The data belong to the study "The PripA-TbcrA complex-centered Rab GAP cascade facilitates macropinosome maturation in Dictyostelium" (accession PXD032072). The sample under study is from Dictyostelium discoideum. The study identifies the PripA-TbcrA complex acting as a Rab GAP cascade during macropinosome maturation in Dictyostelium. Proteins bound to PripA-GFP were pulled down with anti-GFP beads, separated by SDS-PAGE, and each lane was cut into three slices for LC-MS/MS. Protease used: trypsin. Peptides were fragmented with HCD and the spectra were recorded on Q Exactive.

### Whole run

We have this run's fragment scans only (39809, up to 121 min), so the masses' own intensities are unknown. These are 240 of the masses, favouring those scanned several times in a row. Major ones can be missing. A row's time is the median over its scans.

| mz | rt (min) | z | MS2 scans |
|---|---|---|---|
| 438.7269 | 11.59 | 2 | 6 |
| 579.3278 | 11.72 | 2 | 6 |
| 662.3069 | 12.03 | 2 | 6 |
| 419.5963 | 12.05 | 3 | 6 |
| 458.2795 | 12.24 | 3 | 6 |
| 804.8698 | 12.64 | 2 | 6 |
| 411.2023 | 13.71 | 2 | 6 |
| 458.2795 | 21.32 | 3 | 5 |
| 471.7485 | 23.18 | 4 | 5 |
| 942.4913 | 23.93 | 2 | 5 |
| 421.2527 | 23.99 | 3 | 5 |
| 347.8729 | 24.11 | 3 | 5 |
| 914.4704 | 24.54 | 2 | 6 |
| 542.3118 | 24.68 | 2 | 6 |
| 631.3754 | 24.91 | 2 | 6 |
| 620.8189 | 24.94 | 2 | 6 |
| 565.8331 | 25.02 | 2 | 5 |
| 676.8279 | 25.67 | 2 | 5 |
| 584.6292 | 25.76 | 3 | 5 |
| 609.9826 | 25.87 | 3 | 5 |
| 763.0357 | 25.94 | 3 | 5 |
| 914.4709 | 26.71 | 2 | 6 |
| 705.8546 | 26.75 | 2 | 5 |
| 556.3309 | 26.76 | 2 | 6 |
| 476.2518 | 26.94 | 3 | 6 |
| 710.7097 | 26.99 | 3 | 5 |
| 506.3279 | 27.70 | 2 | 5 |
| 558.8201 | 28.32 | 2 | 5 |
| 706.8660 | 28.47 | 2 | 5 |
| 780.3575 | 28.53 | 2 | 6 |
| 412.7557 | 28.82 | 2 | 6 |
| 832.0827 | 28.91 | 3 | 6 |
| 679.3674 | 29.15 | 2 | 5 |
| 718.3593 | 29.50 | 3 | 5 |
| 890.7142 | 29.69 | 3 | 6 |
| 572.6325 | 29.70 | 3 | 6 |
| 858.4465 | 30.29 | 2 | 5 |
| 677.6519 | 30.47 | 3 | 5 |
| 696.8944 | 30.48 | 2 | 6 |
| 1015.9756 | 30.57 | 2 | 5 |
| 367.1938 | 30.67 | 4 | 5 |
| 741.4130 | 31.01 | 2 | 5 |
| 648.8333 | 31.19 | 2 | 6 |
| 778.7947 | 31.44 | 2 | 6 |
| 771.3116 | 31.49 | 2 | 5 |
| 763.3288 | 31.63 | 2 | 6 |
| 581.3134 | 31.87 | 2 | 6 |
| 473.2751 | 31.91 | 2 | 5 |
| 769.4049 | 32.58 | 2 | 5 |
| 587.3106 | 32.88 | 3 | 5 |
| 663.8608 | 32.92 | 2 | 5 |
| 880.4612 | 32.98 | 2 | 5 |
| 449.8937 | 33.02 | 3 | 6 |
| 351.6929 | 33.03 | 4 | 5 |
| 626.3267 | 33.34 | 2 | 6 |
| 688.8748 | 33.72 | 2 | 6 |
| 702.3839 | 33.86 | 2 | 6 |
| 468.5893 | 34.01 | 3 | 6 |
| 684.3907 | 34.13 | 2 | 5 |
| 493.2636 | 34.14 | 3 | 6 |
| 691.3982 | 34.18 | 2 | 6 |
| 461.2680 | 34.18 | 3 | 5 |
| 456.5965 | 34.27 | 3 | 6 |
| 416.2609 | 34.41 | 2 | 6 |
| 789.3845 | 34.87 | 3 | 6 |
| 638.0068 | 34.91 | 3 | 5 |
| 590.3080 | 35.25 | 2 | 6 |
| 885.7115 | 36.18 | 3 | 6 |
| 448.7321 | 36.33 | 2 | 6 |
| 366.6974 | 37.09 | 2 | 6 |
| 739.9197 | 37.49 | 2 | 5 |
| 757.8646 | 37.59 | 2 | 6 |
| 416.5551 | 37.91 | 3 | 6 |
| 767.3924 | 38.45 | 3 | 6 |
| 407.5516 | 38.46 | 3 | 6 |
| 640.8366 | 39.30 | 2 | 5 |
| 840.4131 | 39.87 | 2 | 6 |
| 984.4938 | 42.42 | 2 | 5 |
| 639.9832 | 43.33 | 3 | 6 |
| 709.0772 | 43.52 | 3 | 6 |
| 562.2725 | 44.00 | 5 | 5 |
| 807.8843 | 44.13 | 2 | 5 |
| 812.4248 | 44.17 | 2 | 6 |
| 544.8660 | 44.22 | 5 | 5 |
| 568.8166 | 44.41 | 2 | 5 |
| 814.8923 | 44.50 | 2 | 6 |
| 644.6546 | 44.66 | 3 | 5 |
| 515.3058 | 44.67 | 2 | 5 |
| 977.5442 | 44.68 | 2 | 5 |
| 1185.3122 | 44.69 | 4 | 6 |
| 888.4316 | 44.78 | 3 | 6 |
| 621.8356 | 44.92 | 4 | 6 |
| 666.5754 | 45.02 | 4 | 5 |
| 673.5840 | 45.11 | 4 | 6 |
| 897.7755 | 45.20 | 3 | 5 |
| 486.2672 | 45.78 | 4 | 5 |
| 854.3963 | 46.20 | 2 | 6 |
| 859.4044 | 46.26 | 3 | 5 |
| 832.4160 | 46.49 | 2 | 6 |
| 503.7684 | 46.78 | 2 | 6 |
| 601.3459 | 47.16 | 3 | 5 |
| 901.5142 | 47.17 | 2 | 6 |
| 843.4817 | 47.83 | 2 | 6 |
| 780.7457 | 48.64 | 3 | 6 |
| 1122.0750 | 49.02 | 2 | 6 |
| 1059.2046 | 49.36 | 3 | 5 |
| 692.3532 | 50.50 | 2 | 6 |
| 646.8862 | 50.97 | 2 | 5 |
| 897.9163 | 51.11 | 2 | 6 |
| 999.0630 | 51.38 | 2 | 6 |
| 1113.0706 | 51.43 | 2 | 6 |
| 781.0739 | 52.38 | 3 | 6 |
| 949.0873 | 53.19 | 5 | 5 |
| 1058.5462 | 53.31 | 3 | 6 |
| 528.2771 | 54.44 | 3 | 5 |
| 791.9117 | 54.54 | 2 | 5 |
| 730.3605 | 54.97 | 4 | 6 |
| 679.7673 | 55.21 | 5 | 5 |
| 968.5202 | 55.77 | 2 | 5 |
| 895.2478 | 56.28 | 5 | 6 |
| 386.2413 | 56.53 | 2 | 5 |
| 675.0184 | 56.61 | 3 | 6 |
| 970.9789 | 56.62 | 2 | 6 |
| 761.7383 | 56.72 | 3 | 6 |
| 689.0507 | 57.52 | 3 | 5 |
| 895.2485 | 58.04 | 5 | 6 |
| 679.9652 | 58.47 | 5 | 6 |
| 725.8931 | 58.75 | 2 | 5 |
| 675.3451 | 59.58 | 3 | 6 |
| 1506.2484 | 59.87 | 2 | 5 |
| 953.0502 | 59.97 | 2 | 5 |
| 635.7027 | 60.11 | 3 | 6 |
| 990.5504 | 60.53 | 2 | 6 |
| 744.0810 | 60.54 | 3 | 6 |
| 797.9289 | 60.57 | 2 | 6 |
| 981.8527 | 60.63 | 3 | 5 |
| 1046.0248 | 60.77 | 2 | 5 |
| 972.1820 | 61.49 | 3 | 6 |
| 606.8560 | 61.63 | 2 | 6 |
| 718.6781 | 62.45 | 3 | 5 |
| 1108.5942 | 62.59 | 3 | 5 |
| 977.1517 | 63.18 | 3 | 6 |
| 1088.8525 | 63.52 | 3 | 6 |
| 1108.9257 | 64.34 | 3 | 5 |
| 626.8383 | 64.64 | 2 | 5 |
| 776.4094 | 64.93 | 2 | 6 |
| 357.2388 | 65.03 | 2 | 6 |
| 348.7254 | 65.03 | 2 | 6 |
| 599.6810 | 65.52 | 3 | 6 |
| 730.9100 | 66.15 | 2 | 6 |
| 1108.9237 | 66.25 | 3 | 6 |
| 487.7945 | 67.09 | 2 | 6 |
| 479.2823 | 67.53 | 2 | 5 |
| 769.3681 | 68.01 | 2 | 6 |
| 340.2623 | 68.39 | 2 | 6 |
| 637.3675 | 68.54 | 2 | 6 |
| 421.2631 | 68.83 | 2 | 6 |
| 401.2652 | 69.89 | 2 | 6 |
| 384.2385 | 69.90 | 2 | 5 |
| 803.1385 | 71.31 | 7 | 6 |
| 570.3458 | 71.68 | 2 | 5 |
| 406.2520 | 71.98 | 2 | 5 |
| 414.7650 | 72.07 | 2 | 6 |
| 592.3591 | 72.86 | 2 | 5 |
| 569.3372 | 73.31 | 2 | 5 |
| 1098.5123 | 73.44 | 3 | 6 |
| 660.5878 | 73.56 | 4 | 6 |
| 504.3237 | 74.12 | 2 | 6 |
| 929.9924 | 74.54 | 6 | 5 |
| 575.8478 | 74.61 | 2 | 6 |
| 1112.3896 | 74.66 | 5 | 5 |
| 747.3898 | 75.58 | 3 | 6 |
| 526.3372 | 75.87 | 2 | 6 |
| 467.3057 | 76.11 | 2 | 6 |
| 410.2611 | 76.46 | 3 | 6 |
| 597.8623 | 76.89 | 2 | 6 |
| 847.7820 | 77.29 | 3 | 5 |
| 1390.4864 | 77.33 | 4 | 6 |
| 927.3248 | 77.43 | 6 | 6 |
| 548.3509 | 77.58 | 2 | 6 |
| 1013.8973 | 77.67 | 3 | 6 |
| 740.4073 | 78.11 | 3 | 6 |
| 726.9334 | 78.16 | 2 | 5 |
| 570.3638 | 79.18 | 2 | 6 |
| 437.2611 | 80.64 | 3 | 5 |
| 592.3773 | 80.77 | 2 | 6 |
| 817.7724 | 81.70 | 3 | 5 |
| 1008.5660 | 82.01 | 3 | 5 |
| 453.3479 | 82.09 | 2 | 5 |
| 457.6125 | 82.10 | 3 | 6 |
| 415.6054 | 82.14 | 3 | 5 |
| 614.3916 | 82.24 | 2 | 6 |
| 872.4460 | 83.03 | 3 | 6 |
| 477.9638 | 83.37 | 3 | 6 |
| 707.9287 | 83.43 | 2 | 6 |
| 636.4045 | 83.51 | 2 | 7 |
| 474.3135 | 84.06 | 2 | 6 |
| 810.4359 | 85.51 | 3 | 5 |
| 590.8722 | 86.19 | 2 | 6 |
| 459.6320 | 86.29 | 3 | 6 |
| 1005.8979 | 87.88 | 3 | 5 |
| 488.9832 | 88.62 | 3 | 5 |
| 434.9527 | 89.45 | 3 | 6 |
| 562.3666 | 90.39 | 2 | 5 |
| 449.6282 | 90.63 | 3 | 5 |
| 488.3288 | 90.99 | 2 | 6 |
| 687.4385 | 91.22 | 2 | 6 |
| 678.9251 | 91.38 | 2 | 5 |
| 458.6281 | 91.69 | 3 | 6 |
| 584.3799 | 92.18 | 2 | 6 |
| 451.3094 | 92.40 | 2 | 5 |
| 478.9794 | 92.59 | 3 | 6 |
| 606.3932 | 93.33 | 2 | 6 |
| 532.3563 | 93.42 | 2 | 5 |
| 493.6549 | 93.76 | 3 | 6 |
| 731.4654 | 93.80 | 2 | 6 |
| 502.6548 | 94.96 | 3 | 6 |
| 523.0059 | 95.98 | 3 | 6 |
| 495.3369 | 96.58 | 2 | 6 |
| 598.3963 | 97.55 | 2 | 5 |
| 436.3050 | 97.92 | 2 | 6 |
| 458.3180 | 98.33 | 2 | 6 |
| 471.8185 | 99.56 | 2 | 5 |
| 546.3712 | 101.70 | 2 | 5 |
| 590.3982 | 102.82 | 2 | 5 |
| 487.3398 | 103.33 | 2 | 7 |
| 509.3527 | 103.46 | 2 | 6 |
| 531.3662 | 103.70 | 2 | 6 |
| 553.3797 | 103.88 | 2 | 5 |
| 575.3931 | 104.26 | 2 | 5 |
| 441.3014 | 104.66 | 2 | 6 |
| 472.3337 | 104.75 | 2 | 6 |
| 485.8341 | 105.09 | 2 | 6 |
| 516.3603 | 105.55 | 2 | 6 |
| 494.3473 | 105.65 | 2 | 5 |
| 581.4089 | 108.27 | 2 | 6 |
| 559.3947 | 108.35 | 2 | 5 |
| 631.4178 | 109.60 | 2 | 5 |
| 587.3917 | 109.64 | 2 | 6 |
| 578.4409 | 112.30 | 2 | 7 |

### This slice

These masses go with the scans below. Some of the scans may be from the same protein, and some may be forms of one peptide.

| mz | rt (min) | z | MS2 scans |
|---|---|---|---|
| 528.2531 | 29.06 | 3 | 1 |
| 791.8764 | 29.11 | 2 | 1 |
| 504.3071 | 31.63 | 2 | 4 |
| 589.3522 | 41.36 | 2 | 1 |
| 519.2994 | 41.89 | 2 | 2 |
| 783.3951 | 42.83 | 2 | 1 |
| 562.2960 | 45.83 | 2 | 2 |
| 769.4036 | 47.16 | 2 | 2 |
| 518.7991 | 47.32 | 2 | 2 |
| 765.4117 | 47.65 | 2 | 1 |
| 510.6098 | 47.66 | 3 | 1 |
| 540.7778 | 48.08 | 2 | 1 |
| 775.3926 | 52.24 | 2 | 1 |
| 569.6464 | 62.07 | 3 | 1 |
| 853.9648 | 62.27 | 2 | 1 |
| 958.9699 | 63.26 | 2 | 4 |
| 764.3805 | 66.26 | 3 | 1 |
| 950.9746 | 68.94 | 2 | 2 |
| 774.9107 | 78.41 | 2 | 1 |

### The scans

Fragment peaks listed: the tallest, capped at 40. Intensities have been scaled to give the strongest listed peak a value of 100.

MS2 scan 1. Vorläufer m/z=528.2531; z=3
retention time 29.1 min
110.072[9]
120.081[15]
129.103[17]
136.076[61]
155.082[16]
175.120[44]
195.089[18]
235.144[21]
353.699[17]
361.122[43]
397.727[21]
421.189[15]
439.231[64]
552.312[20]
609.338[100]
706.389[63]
Identified fragments:
* 110.07 = H immonium
* 136.08 = Y immonium
* 155.08 = int(PG)
* 175.12 = y1
* 195.09 = int(GH)
* 235.14 = a2
* 353.70 = y6++
* 439.23 = y3
* 552.31 = y4
* 609.34 = y5
* 706.39 = y6
Peptide candidates:
- YVGHSMSDPGITYR	90%
Source protein: Pyruvate dehydrogenase E1 component subunit alpha, mitochondrial (pdhA, Q54C70)

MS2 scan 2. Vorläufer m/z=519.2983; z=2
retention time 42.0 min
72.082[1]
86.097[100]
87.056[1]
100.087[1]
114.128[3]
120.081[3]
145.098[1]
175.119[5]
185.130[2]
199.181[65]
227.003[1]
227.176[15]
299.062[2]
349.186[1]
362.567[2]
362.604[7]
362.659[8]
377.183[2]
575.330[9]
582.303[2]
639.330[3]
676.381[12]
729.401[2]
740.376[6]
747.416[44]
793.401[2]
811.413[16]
Identified fragments:
* 86.10 = L/I immonium
* 120.08 = F immonium
* 175.12 = y1
* 185.13 = int(IA)
* 199.18 = a2
* 227.18 = b2
* 377.18 = int(ATGF)
* 575.33 = y5-CH4SO
* 582.30 = y4
* 639.33 = y5
* 676.38 = y6-CH4SO
* 740.38 = y6
* 747.42 = y7-CH4SO
* 793.40 = y7-H2O
* 811.41 = y7
Peptide candidates:
- LIATGFIM(+15.99)R	99%
Source protein: Large ribosomal subunit protein eL19 (rpl19, P14329)

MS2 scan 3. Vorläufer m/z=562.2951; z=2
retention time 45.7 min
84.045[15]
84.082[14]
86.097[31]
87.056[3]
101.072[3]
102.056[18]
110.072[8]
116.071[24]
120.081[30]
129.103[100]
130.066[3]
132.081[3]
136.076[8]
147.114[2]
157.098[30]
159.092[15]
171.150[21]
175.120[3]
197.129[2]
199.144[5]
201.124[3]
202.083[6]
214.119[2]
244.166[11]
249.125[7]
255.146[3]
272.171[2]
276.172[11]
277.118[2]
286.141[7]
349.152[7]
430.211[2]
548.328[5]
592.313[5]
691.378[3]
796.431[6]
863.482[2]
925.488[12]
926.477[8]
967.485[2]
Identified fragments:
* 84.05 = E-H2O immonium
* 84.08 = K-NH3 immonium
* 87.06 = N immonium
* 102.06 = E immonium
* 116.07 = y1
* 120.08 = F immonium
* 129.10 = a2
* 157.10 = b2
* 202.08 = int(NS)
* 214.12 = int(VN)
* 244.17 = y2
* 249.13 = int(EF-CO)
* 276.17 = int(FK)
* 277.12 = int(EF)
* 286.14 = b3
* 349.15 = int(NSF)
* 592.31 = y5
* 691.38 = y6
* 967.49 = y8
Peptide candidates:
- GVEFVNSFKP	99%
Source protein: Pyruvate dehydrogenase E1 component subunit alpha, mitochondrial (pdhA, Q54C70)

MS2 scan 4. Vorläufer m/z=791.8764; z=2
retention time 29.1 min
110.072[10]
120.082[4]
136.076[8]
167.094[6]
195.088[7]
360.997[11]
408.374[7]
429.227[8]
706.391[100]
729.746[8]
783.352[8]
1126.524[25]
Identified fragments:
* 110.07 = H immonium
* 136.08 = Y immonium
* 167.09 = int(GH-CO)
* 195.09 = int(GH)
* 706.39 = y6
* 783.35 = p-NH3++
* 1126.52 = y10
Peptide candidates:
- YVGHSMSDPGITYR	60%
Source protein: Pyruvate dehydrogenase E1 component subunit alpha, mitochondrial (pdhA, Q54C70), if the peptide is right

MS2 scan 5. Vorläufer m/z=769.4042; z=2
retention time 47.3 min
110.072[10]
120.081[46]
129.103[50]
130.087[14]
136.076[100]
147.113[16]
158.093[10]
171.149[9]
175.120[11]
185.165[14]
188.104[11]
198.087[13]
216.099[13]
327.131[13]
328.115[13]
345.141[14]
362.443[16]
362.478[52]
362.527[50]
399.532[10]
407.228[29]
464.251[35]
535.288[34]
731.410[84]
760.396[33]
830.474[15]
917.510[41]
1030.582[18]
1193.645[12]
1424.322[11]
Identified fragments:
* 129.10 = y1-H2O
* 130.09 = y1-NH3
* 136.08 = Y immonium
* 147.11 = y1
* 188.10 = a2
* 198.09 = b2-H2O
* 216.10 = b2
* 327.13 = b3-H2O
* 328.12 = b3-NH3
* 345.14 = b3
* 407.23 = y3
* 464.25 = y4
* 535.29 = y5
* 731.41 = y7
* 760.40 = p-H2O++
* 830.47 = y8
* 917.51 = y9
* 1030.58 = y10
* 1193.65 = y11
Peptide candidates:
- QSEYLSVPVAGPYK	99%
Source protein: Adenosylhomocysteinase (sahA, P10819)

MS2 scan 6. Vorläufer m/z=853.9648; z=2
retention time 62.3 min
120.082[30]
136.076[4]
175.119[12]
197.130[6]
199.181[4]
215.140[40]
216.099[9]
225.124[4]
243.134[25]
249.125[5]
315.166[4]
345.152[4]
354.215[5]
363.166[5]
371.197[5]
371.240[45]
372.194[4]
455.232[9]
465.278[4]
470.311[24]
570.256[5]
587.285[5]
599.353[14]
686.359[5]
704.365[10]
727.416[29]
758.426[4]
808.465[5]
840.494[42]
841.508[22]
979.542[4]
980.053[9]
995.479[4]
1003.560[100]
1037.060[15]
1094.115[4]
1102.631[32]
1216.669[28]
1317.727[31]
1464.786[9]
Identified fragments:
* 120.08 = F immonium
* 136.08 = Y immonium
* 175.12 = y1
* 197.13 = int(VP)
* 215.14 = a2
* 216.10 = int(TN)
* 225.12 = b2-H2O
* 243.13 = b2
* 249.13 = int(FT)
* 315.17 = int(TNV)
* 354.22 = y3-NH3
* 363.17 = int(FTN)
* 371.24 = y3
* 372.19 = b3-H2O
* 470.31 = y4
* 587.29 = b5-H2O
* 599.35 = y5
* 686.36 = b6-H2O
* 704.37 = b6
* 727.42 = y6
* 840.49 = y7
* 1003.56 = y8
* 1102.63 = y9
* 1216.67 = y10
* 1317.73 = y11
* 1464.79 = y12
Peptide candidates:
- ELFTNVYLQEVPVR	99%
Source protein: Pyruvate dehydrogenase E1 component subunit alpha, mitochondrial (pdhA, Q54C70)

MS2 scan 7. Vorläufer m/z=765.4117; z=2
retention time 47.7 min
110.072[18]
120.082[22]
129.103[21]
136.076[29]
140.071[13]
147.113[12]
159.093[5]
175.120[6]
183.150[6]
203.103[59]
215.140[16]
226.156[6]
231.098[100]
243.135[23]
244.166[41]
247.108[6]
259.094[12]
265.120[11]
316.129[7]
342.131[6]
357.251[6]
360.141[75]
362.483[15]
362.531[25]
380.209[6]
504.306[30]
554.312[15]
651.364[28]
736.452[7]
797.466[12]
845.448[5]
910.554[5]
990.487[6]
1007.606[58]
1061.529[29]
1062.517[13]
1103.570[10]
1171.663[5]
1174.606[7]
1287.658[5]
Identified fragments:
* 110.07 = H immonium
* 120.08 = F immonium
* 129.10 = y1-H2O
* 136.08 = Y immonium
* 147.11 = y1
* 203.10 = a2
* 226.16 = y2-H2O
* 231.10 = b2
* 244.17 = y2
* 259.09 = int(EE)
* 342.13 = b3-H2O
* 357.25 = y3
* 360.14 = b3
* 504.31 = y9++
* 651.36 = int(PLGVHF)
* 797.47 = y7
* 910.55 = y8
* 1007.61 = y9
Peptide candidates:
- TEEYPLGVHFLPK	99%
Source protein: Adenosylhomocysteinase (sahA, P10819)

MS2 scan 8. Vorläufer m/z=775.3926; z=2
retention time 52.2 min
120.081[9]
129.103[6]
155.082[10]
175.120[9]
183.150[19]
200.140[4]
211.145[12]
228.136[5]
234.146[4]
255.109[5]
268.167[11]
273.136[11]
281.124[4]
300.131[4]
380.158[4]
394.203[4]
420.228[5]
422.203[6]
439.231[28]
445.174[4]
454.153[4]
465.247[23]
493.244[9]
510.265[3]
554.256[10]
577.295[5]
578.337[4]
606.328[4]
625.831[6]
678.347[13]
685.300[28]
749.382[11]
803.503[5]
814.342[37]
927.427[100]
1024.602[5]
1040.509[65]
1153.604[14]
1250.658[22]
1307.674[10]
Identified fragments:
* 155.08 = int(GP)
* 175.12 = y1
* 183.15 = int(PI-CO)
* 211.15 = int(PI)
* 268.17 = int(GPI)
* 300.13 = b4
* 380.16 = b5-NH3
* 422.20 = y3-NH3
* 439.23 = y3
* 493.24 = b6-NH3
* 510.27 = b6
* 554.26 = y4
* 577.30 = y9++
* 606.33 = b7-NH3
* 625.83 = y10++
* 685.30 = y5
* 814.34 = y6
* 927.43 = y7
* 1040.51 = y8
* 1153.60 = y9
* 1250.66 = y10
* 1307.67 = y11
Peptide candidates:
- AGNGPIILEMDTYR	99%
Source protein: Pyruvate dehydrogenase E1 component subunit alpha, mitochondrial (pdhA, Q54C70)

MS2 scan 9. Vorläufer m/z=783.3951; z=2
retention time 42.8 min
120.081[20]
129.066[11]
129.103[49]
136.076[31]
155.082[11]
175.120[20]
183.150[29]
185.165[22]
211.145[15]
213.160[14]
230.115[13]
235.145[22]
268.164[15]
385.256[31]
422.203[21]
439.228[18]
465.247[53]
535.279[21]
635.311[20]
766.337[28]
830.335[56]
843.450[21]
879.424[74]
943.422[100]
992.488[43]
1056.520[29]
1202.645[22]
Relative to scan 8, this peptide measures about 16.00 Da heavier. Shared peaks include scan 8's y1 and y3. Shifted by that mass: that scan's y6 to 830.34, y7 to 943.42, y8 to 1056.52.
Identified fragments:
* 129.07 = b2
* 136.08 = Y immonium
* 175.12 = y1
* 422.20 = y3-NH3
* 439.23 = y3
* 766.34 = y6-CH4SO
* 830.34 = y6
* 879.42 = y7-CH4SO
* 943.42 = y7
* 1056.52 = y8
* 1202.65 = y10-CH4SO
Peptide candidates:
- AGNGPIILEM(+15.99)DTYR	90%
Source protein: Pyruvate dehydrogenase E1 component subunit alpha, mitochondrial (pdhA, Q54C70)

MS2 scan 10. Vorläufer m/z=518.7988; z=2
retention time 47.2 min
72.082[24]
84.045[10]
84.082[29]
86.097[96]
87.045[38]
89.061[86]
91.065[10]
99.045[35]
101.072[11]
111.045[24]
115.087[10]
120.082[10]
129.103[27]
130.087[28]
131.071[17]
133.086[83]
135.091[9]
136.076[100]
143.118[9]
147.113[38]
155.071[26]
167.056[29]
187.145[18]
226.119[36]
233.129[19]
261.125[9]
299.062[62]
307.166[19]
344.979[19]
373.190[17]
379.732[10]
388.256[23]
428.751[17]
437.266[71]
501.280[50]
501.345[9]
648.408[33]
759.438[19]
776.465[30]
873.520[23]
Identified fragments:
* 84.05 = Q-NH3 immonium
* 84.08 = K-NH3 immonium
* 86.10 = L/I immonium
* 101.07 = Q immonium
* 120.08 = F immonium
* 129.10 = y1-H2O
* 130.09 = y1-NH3
* 136.08 = Y immonium
* 147.11 = y1
* 226.12 = int(PQ)
* 233.13 = a2
* 261.13 = b2
* 373.19 = int(PQF)
* 388.26 = y4
* 428.75 = y8-NH3++
* 437.27 = y8++
* 501.35 = y5
* 648.41 = y6
* 759.44 = y7-NH3
* 776.47 = y7
* 873.52 = y8
Peptide candidates:
- YPQFLAGIK	99%
Source protein: Adenosylhomocysteinase (sahA, P10819)

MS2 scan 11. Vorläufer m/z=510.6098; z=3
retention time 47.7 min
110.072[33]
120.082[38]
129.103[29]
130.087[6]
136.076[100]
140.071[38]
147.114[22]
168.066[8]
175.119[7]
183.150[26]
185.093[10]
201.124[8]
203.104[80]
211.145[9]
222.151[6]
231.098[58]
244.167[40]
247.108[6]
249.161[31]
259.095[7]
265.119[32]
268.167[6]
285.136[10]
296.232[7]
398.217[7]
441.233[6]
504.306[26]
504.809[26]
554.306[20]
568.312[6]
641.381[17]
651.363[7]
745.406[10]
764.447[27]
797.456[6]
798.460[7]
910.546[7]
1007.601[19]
Same neutral mass as scan 7, in a different charge state and at about the same time. Shared peaks include that scan's b2, y1, y2, y7, y8, y9 and y9++.
Identified fragments:
* 110.07 = H immonium
* 120.08 = F immonium
* 129.10 = y1-H2O
* 130.09 = y1-NH3
* 136.08 = Y immonium
* 147.11 = y1
* 183.15 = int(PL-CO)
* 203.10 = a2
* 211.15 = int(PL)
* 231.10 = b2
* 244.17 = y2
* 259.10 = int(EE)
* 268.17 = int(PLG)
* 285.14 = int(HF)
* 398.22 = int(HFL)
* 504.31 = y9++
* 504.81 = y9++ iso1
* 641.38 = y5
* 651.36 = int(PLGVHF)
* 797.46 = y7
* 910.55 = y8
* 1007.60 = y9
Peptide candidates:
- TEEYPLGVHFLPK	99%
Source protein: Adenosylhomocysteinase (sahA, P10819)

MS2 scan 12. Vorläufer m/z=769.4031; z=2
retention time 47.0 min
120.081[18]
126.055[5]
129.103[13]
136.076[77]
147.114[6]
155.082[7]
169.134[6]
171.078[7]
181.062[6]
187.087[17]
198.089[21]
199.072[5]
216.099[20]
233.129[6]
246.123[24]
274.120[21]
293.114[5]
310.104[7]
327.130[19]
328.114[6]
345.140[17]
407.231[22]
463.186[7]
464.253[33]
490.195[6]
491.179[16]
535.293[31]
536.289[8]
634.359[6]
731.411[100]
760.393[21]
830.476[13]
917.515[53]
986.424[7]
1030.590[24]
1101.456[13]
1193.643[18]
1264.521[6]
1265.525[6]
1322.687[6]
Same precursor as scan 5 and at about the same time. The peaks in common include scan 5's y3, y4, y5, y7, y8, y9, y10 and y11.
Identified fragments:
* 129.10 = y1-H2O
* 136.08 = Y immonium
* 147.11 = y1
* 155.08 = int(GP)
* 198.09 = b2-H2O
* 199.07 = b2-NH3
* 216.10 = b2
* 293.11 = int(EY)
* 327.13 = b3-H2O
* 328.11 = b3-NH3
* 345.14 = b3
* 407.23 = y3
* 464.25 = y4
* 490.20 = b4-H2O
* 491.18 = b4-NH3
* 535.29 = y5
* 634.36 = y6
* 731.41 = y7
* 760.39 = p-H2O++
* 830.48 = y8
* 917.52 = y9
* 1030.59 = y10
* 1193.64 = y11
* 1322.69 = y12
Peptide candidates:
- QSEYLSVPVAGPYK	99%
Source protein: Adenosylhomocysteinase (sahA, P10819)

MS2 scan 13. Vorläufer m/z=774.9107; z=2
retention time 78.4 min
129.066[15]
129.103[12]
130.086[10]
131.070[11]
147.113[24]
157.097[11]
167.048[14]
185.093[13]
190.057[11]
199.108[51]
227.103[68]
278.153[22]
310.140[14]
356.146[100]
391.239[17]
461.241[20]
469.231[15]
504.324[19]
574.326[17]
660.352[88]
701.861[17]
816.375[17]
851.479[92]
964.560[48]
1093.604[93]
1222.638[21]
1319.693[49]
Identified fragments:
* 129.07 = b2
* 129.10 = y1-H2O
* 130.09 = y1-NH3
* 147.11 = y1
* 199.11 = int(TP)
* 227.10 = int(PE)
* 278.15 = y2
* 356.15 = int(PEE)
* 391.24 = y3
* 461.24 = int(EIFA)
* 469.23 = int(PEEI)
* 504.32 = y4
* 660.35 = y11++
* 701.86 = y12-H2O++
* 851.48 = y7
* 964.56 = y8
* 1093.60 = y9
* 1222.64 = y10
* 1319.69 = y11
Peptide candidates:
- GATPEEIFAELLMK	99%
Source protein: Pyruvate dehydrogenase E1 component subunit alpha, mitochondrial (pdhA, Q54C70)

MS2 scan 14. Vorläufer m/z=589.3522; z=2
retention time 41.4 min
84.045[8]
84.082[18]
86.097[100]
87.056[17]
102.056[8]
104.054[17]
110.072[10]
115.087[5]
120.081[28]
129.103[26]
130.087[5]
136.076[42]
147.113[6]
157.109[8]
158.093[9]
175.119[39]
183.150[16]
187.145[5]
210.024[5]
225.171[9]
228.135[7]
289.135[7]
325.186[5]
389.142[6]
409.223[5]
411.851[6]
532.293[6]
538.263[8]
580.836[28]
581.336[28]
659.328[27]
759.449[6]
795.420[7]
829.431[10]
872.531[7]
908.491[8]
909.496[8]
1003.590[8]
Identified fragments:
* 86.10 = L/I immonium
* 104.05 = M immonium
* 120.08 = F immonium
* 157.11 = y1-H2O
* 158.09 = y1-NH3
* 175.12 = y1
* 289.14 = y2-NH3
* 580.84 = p-NH3++
* 581.34 = p-NH3++ iso1
* 759.45 = b7
* 795.42 = y7
* 872.53 = b8
* 908.49 = y8
* 909.50 = y8 iso1
* 1003.59 = b9
Peptide candidates:
- RLIATGFIMR	99%
Source protein: Large ribosomal subunit protein eL19 (rpl19, P14329)

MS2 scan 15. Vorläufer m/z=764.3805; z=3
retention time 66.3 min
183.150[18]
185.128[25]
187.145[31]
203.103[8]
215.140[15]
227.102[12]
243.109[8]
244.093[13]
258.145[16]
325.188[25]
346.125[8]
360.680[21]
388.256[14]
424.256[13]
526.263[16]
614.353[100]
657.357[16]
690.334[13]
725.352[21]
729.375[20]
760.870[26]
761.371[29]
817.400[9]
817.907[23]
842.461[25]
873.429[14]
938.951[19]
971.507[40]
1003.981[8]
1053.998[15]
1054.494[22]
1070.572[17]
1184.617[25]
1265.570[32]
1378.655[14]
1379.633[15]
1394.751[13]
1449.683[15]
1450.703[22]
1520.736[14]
Identified fragments:
* 185.13 = b2
* 258.15 = y2-H2O
* 346.13 = int(TED)
* 725.35 = y12++
* 760.87 = y13++
* 761.37 = y13++ iso1
* 817.40 = y14++
* 938.95 = y16++
* 1054.00 = y18++
* 1054.49 = y18++ iso1
* 1265.57 = y10
* 1378.66 = y11
* 1449.68 = y12
* 1520.74 = y13
Peptide candidates:
- IATEDQLAAIEETVRDEMEK	90%
Source protein: Pyruvate dehydrogenase E1 component subunit alpha, mitochondrial (pdhA, Q54C70)

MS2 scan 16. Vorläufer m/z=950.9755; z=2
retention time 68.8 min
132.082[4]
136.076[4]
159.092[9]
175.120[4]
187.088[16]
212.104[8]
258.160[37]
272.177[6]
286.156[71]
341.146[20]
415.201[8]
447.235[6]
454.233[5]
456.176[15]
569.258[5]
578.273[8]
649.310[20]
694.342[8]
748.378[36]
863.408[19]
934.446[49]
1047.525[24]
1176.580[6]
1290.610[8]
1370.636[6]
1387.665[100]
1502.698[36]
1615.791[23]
Identified fragments:
* 159.09 = W immonium
* 175.12 = y1
* 212.10 = int(PN)
* 258.16 = a2
* 286.16 = b2
* 341.15 = int(PNE)
* 415.20 = int(WID)
* 447.24 = y4
* 454.23 = int(PNEI)
* 456.18 = int(DPNE)
* 578.27 = y5
* 649.31 = y6
* 694.34 = y13++
* 748.38 = y7
* 863.41 = y8
* 934.45 = y9
* 1047.53 = y10
* 1176.58 = y11
* 1290.61 = y12
* 1370.64 = y13-NH3
* 1387.67 = y13
* 1502.70 = y14
* 1615.79 = y15
Peptide candidates:
- VWIDPNEIADVAMANSR	99%
Source protein: Large ribosomal subunit protein eL19 (rpl19, P14329)

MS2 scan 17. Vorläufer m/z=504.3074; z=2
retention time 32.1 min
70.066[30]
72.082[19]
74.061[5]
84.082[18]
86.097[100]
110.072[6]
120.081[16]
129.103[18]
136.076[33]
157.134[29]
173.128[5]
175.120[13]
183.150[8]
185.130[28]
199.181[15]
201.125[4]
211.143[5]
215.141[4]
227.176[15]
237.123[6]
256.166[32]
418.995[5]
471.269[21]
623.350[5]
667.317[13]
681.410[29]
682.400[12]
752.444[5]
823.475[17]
Identified fragments:
* 70.07 = P immonium
* 86.10 = L/I immonium
* 157.13 = a2
* 175.12 = y1
* 183.15 = int(PL-CO)
* 185.13 = b2
* 211.14 = int(PL)
* 256.17 = b3
* 471.27 = y4
* 681.41 = y6
* 752.44 = y7
* 823.48 = y8
Peptide candidates:
- AIAAPLPQAR	99%
Source protein: Pyruvate dehydrogenase E1 component subunit alpha, mitochondrial (pdhA, Q54C70)

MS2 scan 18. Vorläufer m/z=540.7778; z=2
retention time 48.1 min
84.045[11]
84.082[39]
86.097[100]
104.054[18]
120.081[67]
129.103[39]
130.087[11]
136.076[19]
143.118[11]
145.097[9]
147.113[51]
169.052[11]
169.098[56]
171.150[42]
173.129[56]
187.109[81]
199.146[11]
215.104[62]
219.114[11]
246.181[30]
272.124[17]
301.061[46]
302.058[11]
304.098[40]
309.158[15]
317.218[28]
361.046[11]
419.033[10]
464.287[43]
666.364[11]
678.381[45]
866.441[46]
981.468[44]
Identified fragments:
* 84.08 = K-NH3 immonium
* 104.05 = M immonium
* 120.08 = F immonium
* 129.10 = y1-H2O
* 130.09 = y1-NH3
* 147.11 = y1
* 187.11 = a2
* 215.10 = b2
* 219.11 = int(FA)
* 246.18 = y2
* 272.12 = b3
* 304.10 = int(DGM)
* 317.22 = y3
* 464.29 = y4
* 678.38 = y6
* 866.44 = y8
* 981.47 = y9
Peptide candidates:
- VDGMDVFAVK	99%
Source protein: Pyruvate dehydrogenase E1 component subunit alpha, mitochondrial (pdhA, Q54C70)

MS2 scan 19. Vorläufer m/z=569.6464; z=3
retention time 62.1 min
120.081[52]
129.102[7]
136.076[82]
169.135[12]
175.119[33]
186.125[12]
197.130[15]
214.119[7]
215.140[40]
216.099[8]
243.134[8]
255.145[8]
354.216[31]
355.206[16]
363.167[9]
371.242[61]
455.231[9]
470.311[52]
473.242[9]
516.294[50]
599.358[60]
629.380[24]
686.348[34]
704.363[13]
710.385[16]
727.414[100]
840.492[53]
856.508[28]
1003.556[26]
The same neutral mass as scan 6, at another charge and at about the same time. The peaks in common include scan 6's b6, y1, y3, y4, y5, y6, y7 and y8.
Identified fragments:
* 120.08 = F immonium
* 136.08 = Y immonium
* 169.14 = int(VP-CO)
* 175.12 = y1
* 186.13 = y3++
* 197.13 = int(VP)
* 214.12 = int(NV)
* 215.14 = a2
* 216.10 = int(TN)
* 243.13 = b2
* 354.22 = y3-NH3
* 355.21 = y6-H2O++
* 363.17 = int(FTN)
* 371.24 = y3
* 470.31 = y4
* 473.24 = b4-H2O
* 599.36 = y5
* 686.35 = b6-H2O
* 704.36 = b6
* 710.39 = y6-NH3
* 727.41 = y6
* 840.49 = y7
* 1003.56 = y8
Peptide candidates:
- ELFTNVYLQEVPVR	99%
Source protein: Pyruvate dehydrogenase E1 component subunit alpha, mitochondrial (pdhA, Q54C70)

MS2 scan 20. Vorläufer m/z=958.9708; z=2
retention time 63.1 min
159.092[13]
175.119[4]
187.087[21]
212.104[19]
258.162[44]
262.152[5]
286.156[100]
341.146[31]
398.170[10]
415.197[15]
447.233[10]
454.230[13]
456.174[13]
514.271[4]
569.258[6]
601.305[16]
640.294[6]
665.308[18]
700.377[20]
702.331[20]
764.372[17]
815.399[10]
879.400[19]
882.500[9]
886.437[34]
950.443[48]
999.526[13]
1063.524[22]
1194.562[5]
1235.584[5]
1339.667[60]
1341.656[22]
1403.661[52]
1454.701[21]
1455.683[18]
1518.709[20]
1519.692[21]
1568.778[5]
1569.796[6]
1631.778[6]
Relative to scan 16, the neutral mass is about 15.99 Da heavier. Shared peaks include scan 16's b2, y1 and y4. Moved by the same mass: that scan's y6 to 665.31, y7 to 764.37, y8 to 879.40, y9 to 950.44, y10 to 1063.52.
Identified fragments:
* 159.09 = W immonium
* 175.12 = y1
* 212.10 = int(PN)
* 258.16 = a2
* 262.15 = y2
* 286.16 = b2
* 341.15 = int(PNE)
* 415.20 = int(WID)
* 447.23 = y4
* 454.23 = int(PNEI)
* 456.17 = int(DPNE)
* 514.27 = b4
* 601.31 = y6-CH4SO
* 640.29 = int(PNEIAD)
* 665.31 = y6
* 700.38 = y7-CH4SO
* 702.33 = y13++
* 764.37 = y7
* 815.40 = y8-CH4SO
* 879.40 = y8
* 886.44 = y9-CH4SO
* 950.44 = y9
* 999.53 = y10-CH4SO
* 1063.52 = y10
* 1235.58 = b11-NH3
* 1339.67 = y13-CH4SO
* 1403.66 = y13
* 1454.70 = y14-CH4SO
* 1518.71 = y14
* 1631.78 = y15
Peptide candidates:
- VWIDPNEIADVAM(+15.99)ANSR	99%
Source protein: Large ribosomal subunit protein eL19 (rpl19, P14329)

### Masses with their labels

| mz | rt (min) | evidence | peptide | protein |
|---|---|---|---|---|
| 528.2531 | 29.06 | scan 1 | YVGHSMSDPGITYR | pdhA |
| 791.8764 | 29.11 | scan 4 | YVGHSMSDPGITYR (uncertain) | pdhA, if the peptide is right |
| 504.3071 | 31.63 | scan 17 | AIAAPLPQAR | pdhA |
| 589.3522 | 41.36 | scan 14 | RLIATGFIMR | rpl19 |
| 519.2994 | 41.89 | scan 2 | LIATGFIM(+15.99)R | rpl19 |
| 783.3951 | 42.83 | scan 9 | AGNGPIILEM(+15.99)DTYR | pdhA |
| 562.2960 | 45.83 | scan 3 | GVEFVNSFKP | pdhA |
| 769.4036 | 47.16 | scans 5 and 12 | QSEYLSVPVAGPYK | sahA |
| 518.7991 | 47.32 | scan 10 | YPQFLAGIK | sahA |
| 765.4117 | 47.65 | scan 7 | TEEYPLGVHFLPK | sahA |
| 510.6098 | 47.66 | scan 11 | TEEYPLGVHFLPK | sahA |
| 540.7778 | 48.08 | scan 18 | VDGMDVFAVK | pdhA |
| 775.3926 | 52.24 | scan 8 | AGNGPIILEMDTYR | pdhA |
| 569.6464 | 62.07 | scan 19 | ELFTNVYLQEVPVR | pdhA |
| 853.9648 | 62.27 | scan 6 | ELFTNVYLQEVPVR | pdhA |
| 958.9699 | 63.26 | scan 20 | VWIDPNEIADVAM(+15.99)ANSR | rpl19 |
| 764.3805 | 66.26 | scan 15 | IATEDQLAAIEETVRDEMEK | pdhA |
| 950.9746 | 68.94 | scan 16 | VWIDPNEIADVAMANSR | rpl19 |
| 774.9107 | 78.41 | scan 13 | GATPEEIFAELLMK | pdhA |

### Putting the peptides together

- Scans 1, 3, 6, 8, 9, 13, 15, 17, 18 and 19: 8 peptides of Pyruvate dehydrogenase E1 component subunit alpha, mitochondrial (pdhA, Q54C70). These scans cover residues 119-132, 245-254, 266-293, 320-339 and 344-377 of its 377 residues. Scan 4 may belong here too.
- Scans 2, 14, 16 and 20: 3 peptides of Large ribosomal subunit protein eL19 (rpl19, P14329). These scans cover residues 22-38 and 43-52 of its 186 residues.
- Scans 5, 7, 10, 11 and 12: 3 peptides of Adenosylhomocysteinase (sahA, P10819). These scans cover residues 143-151, 375-387 and 412-425 of its 431 residues.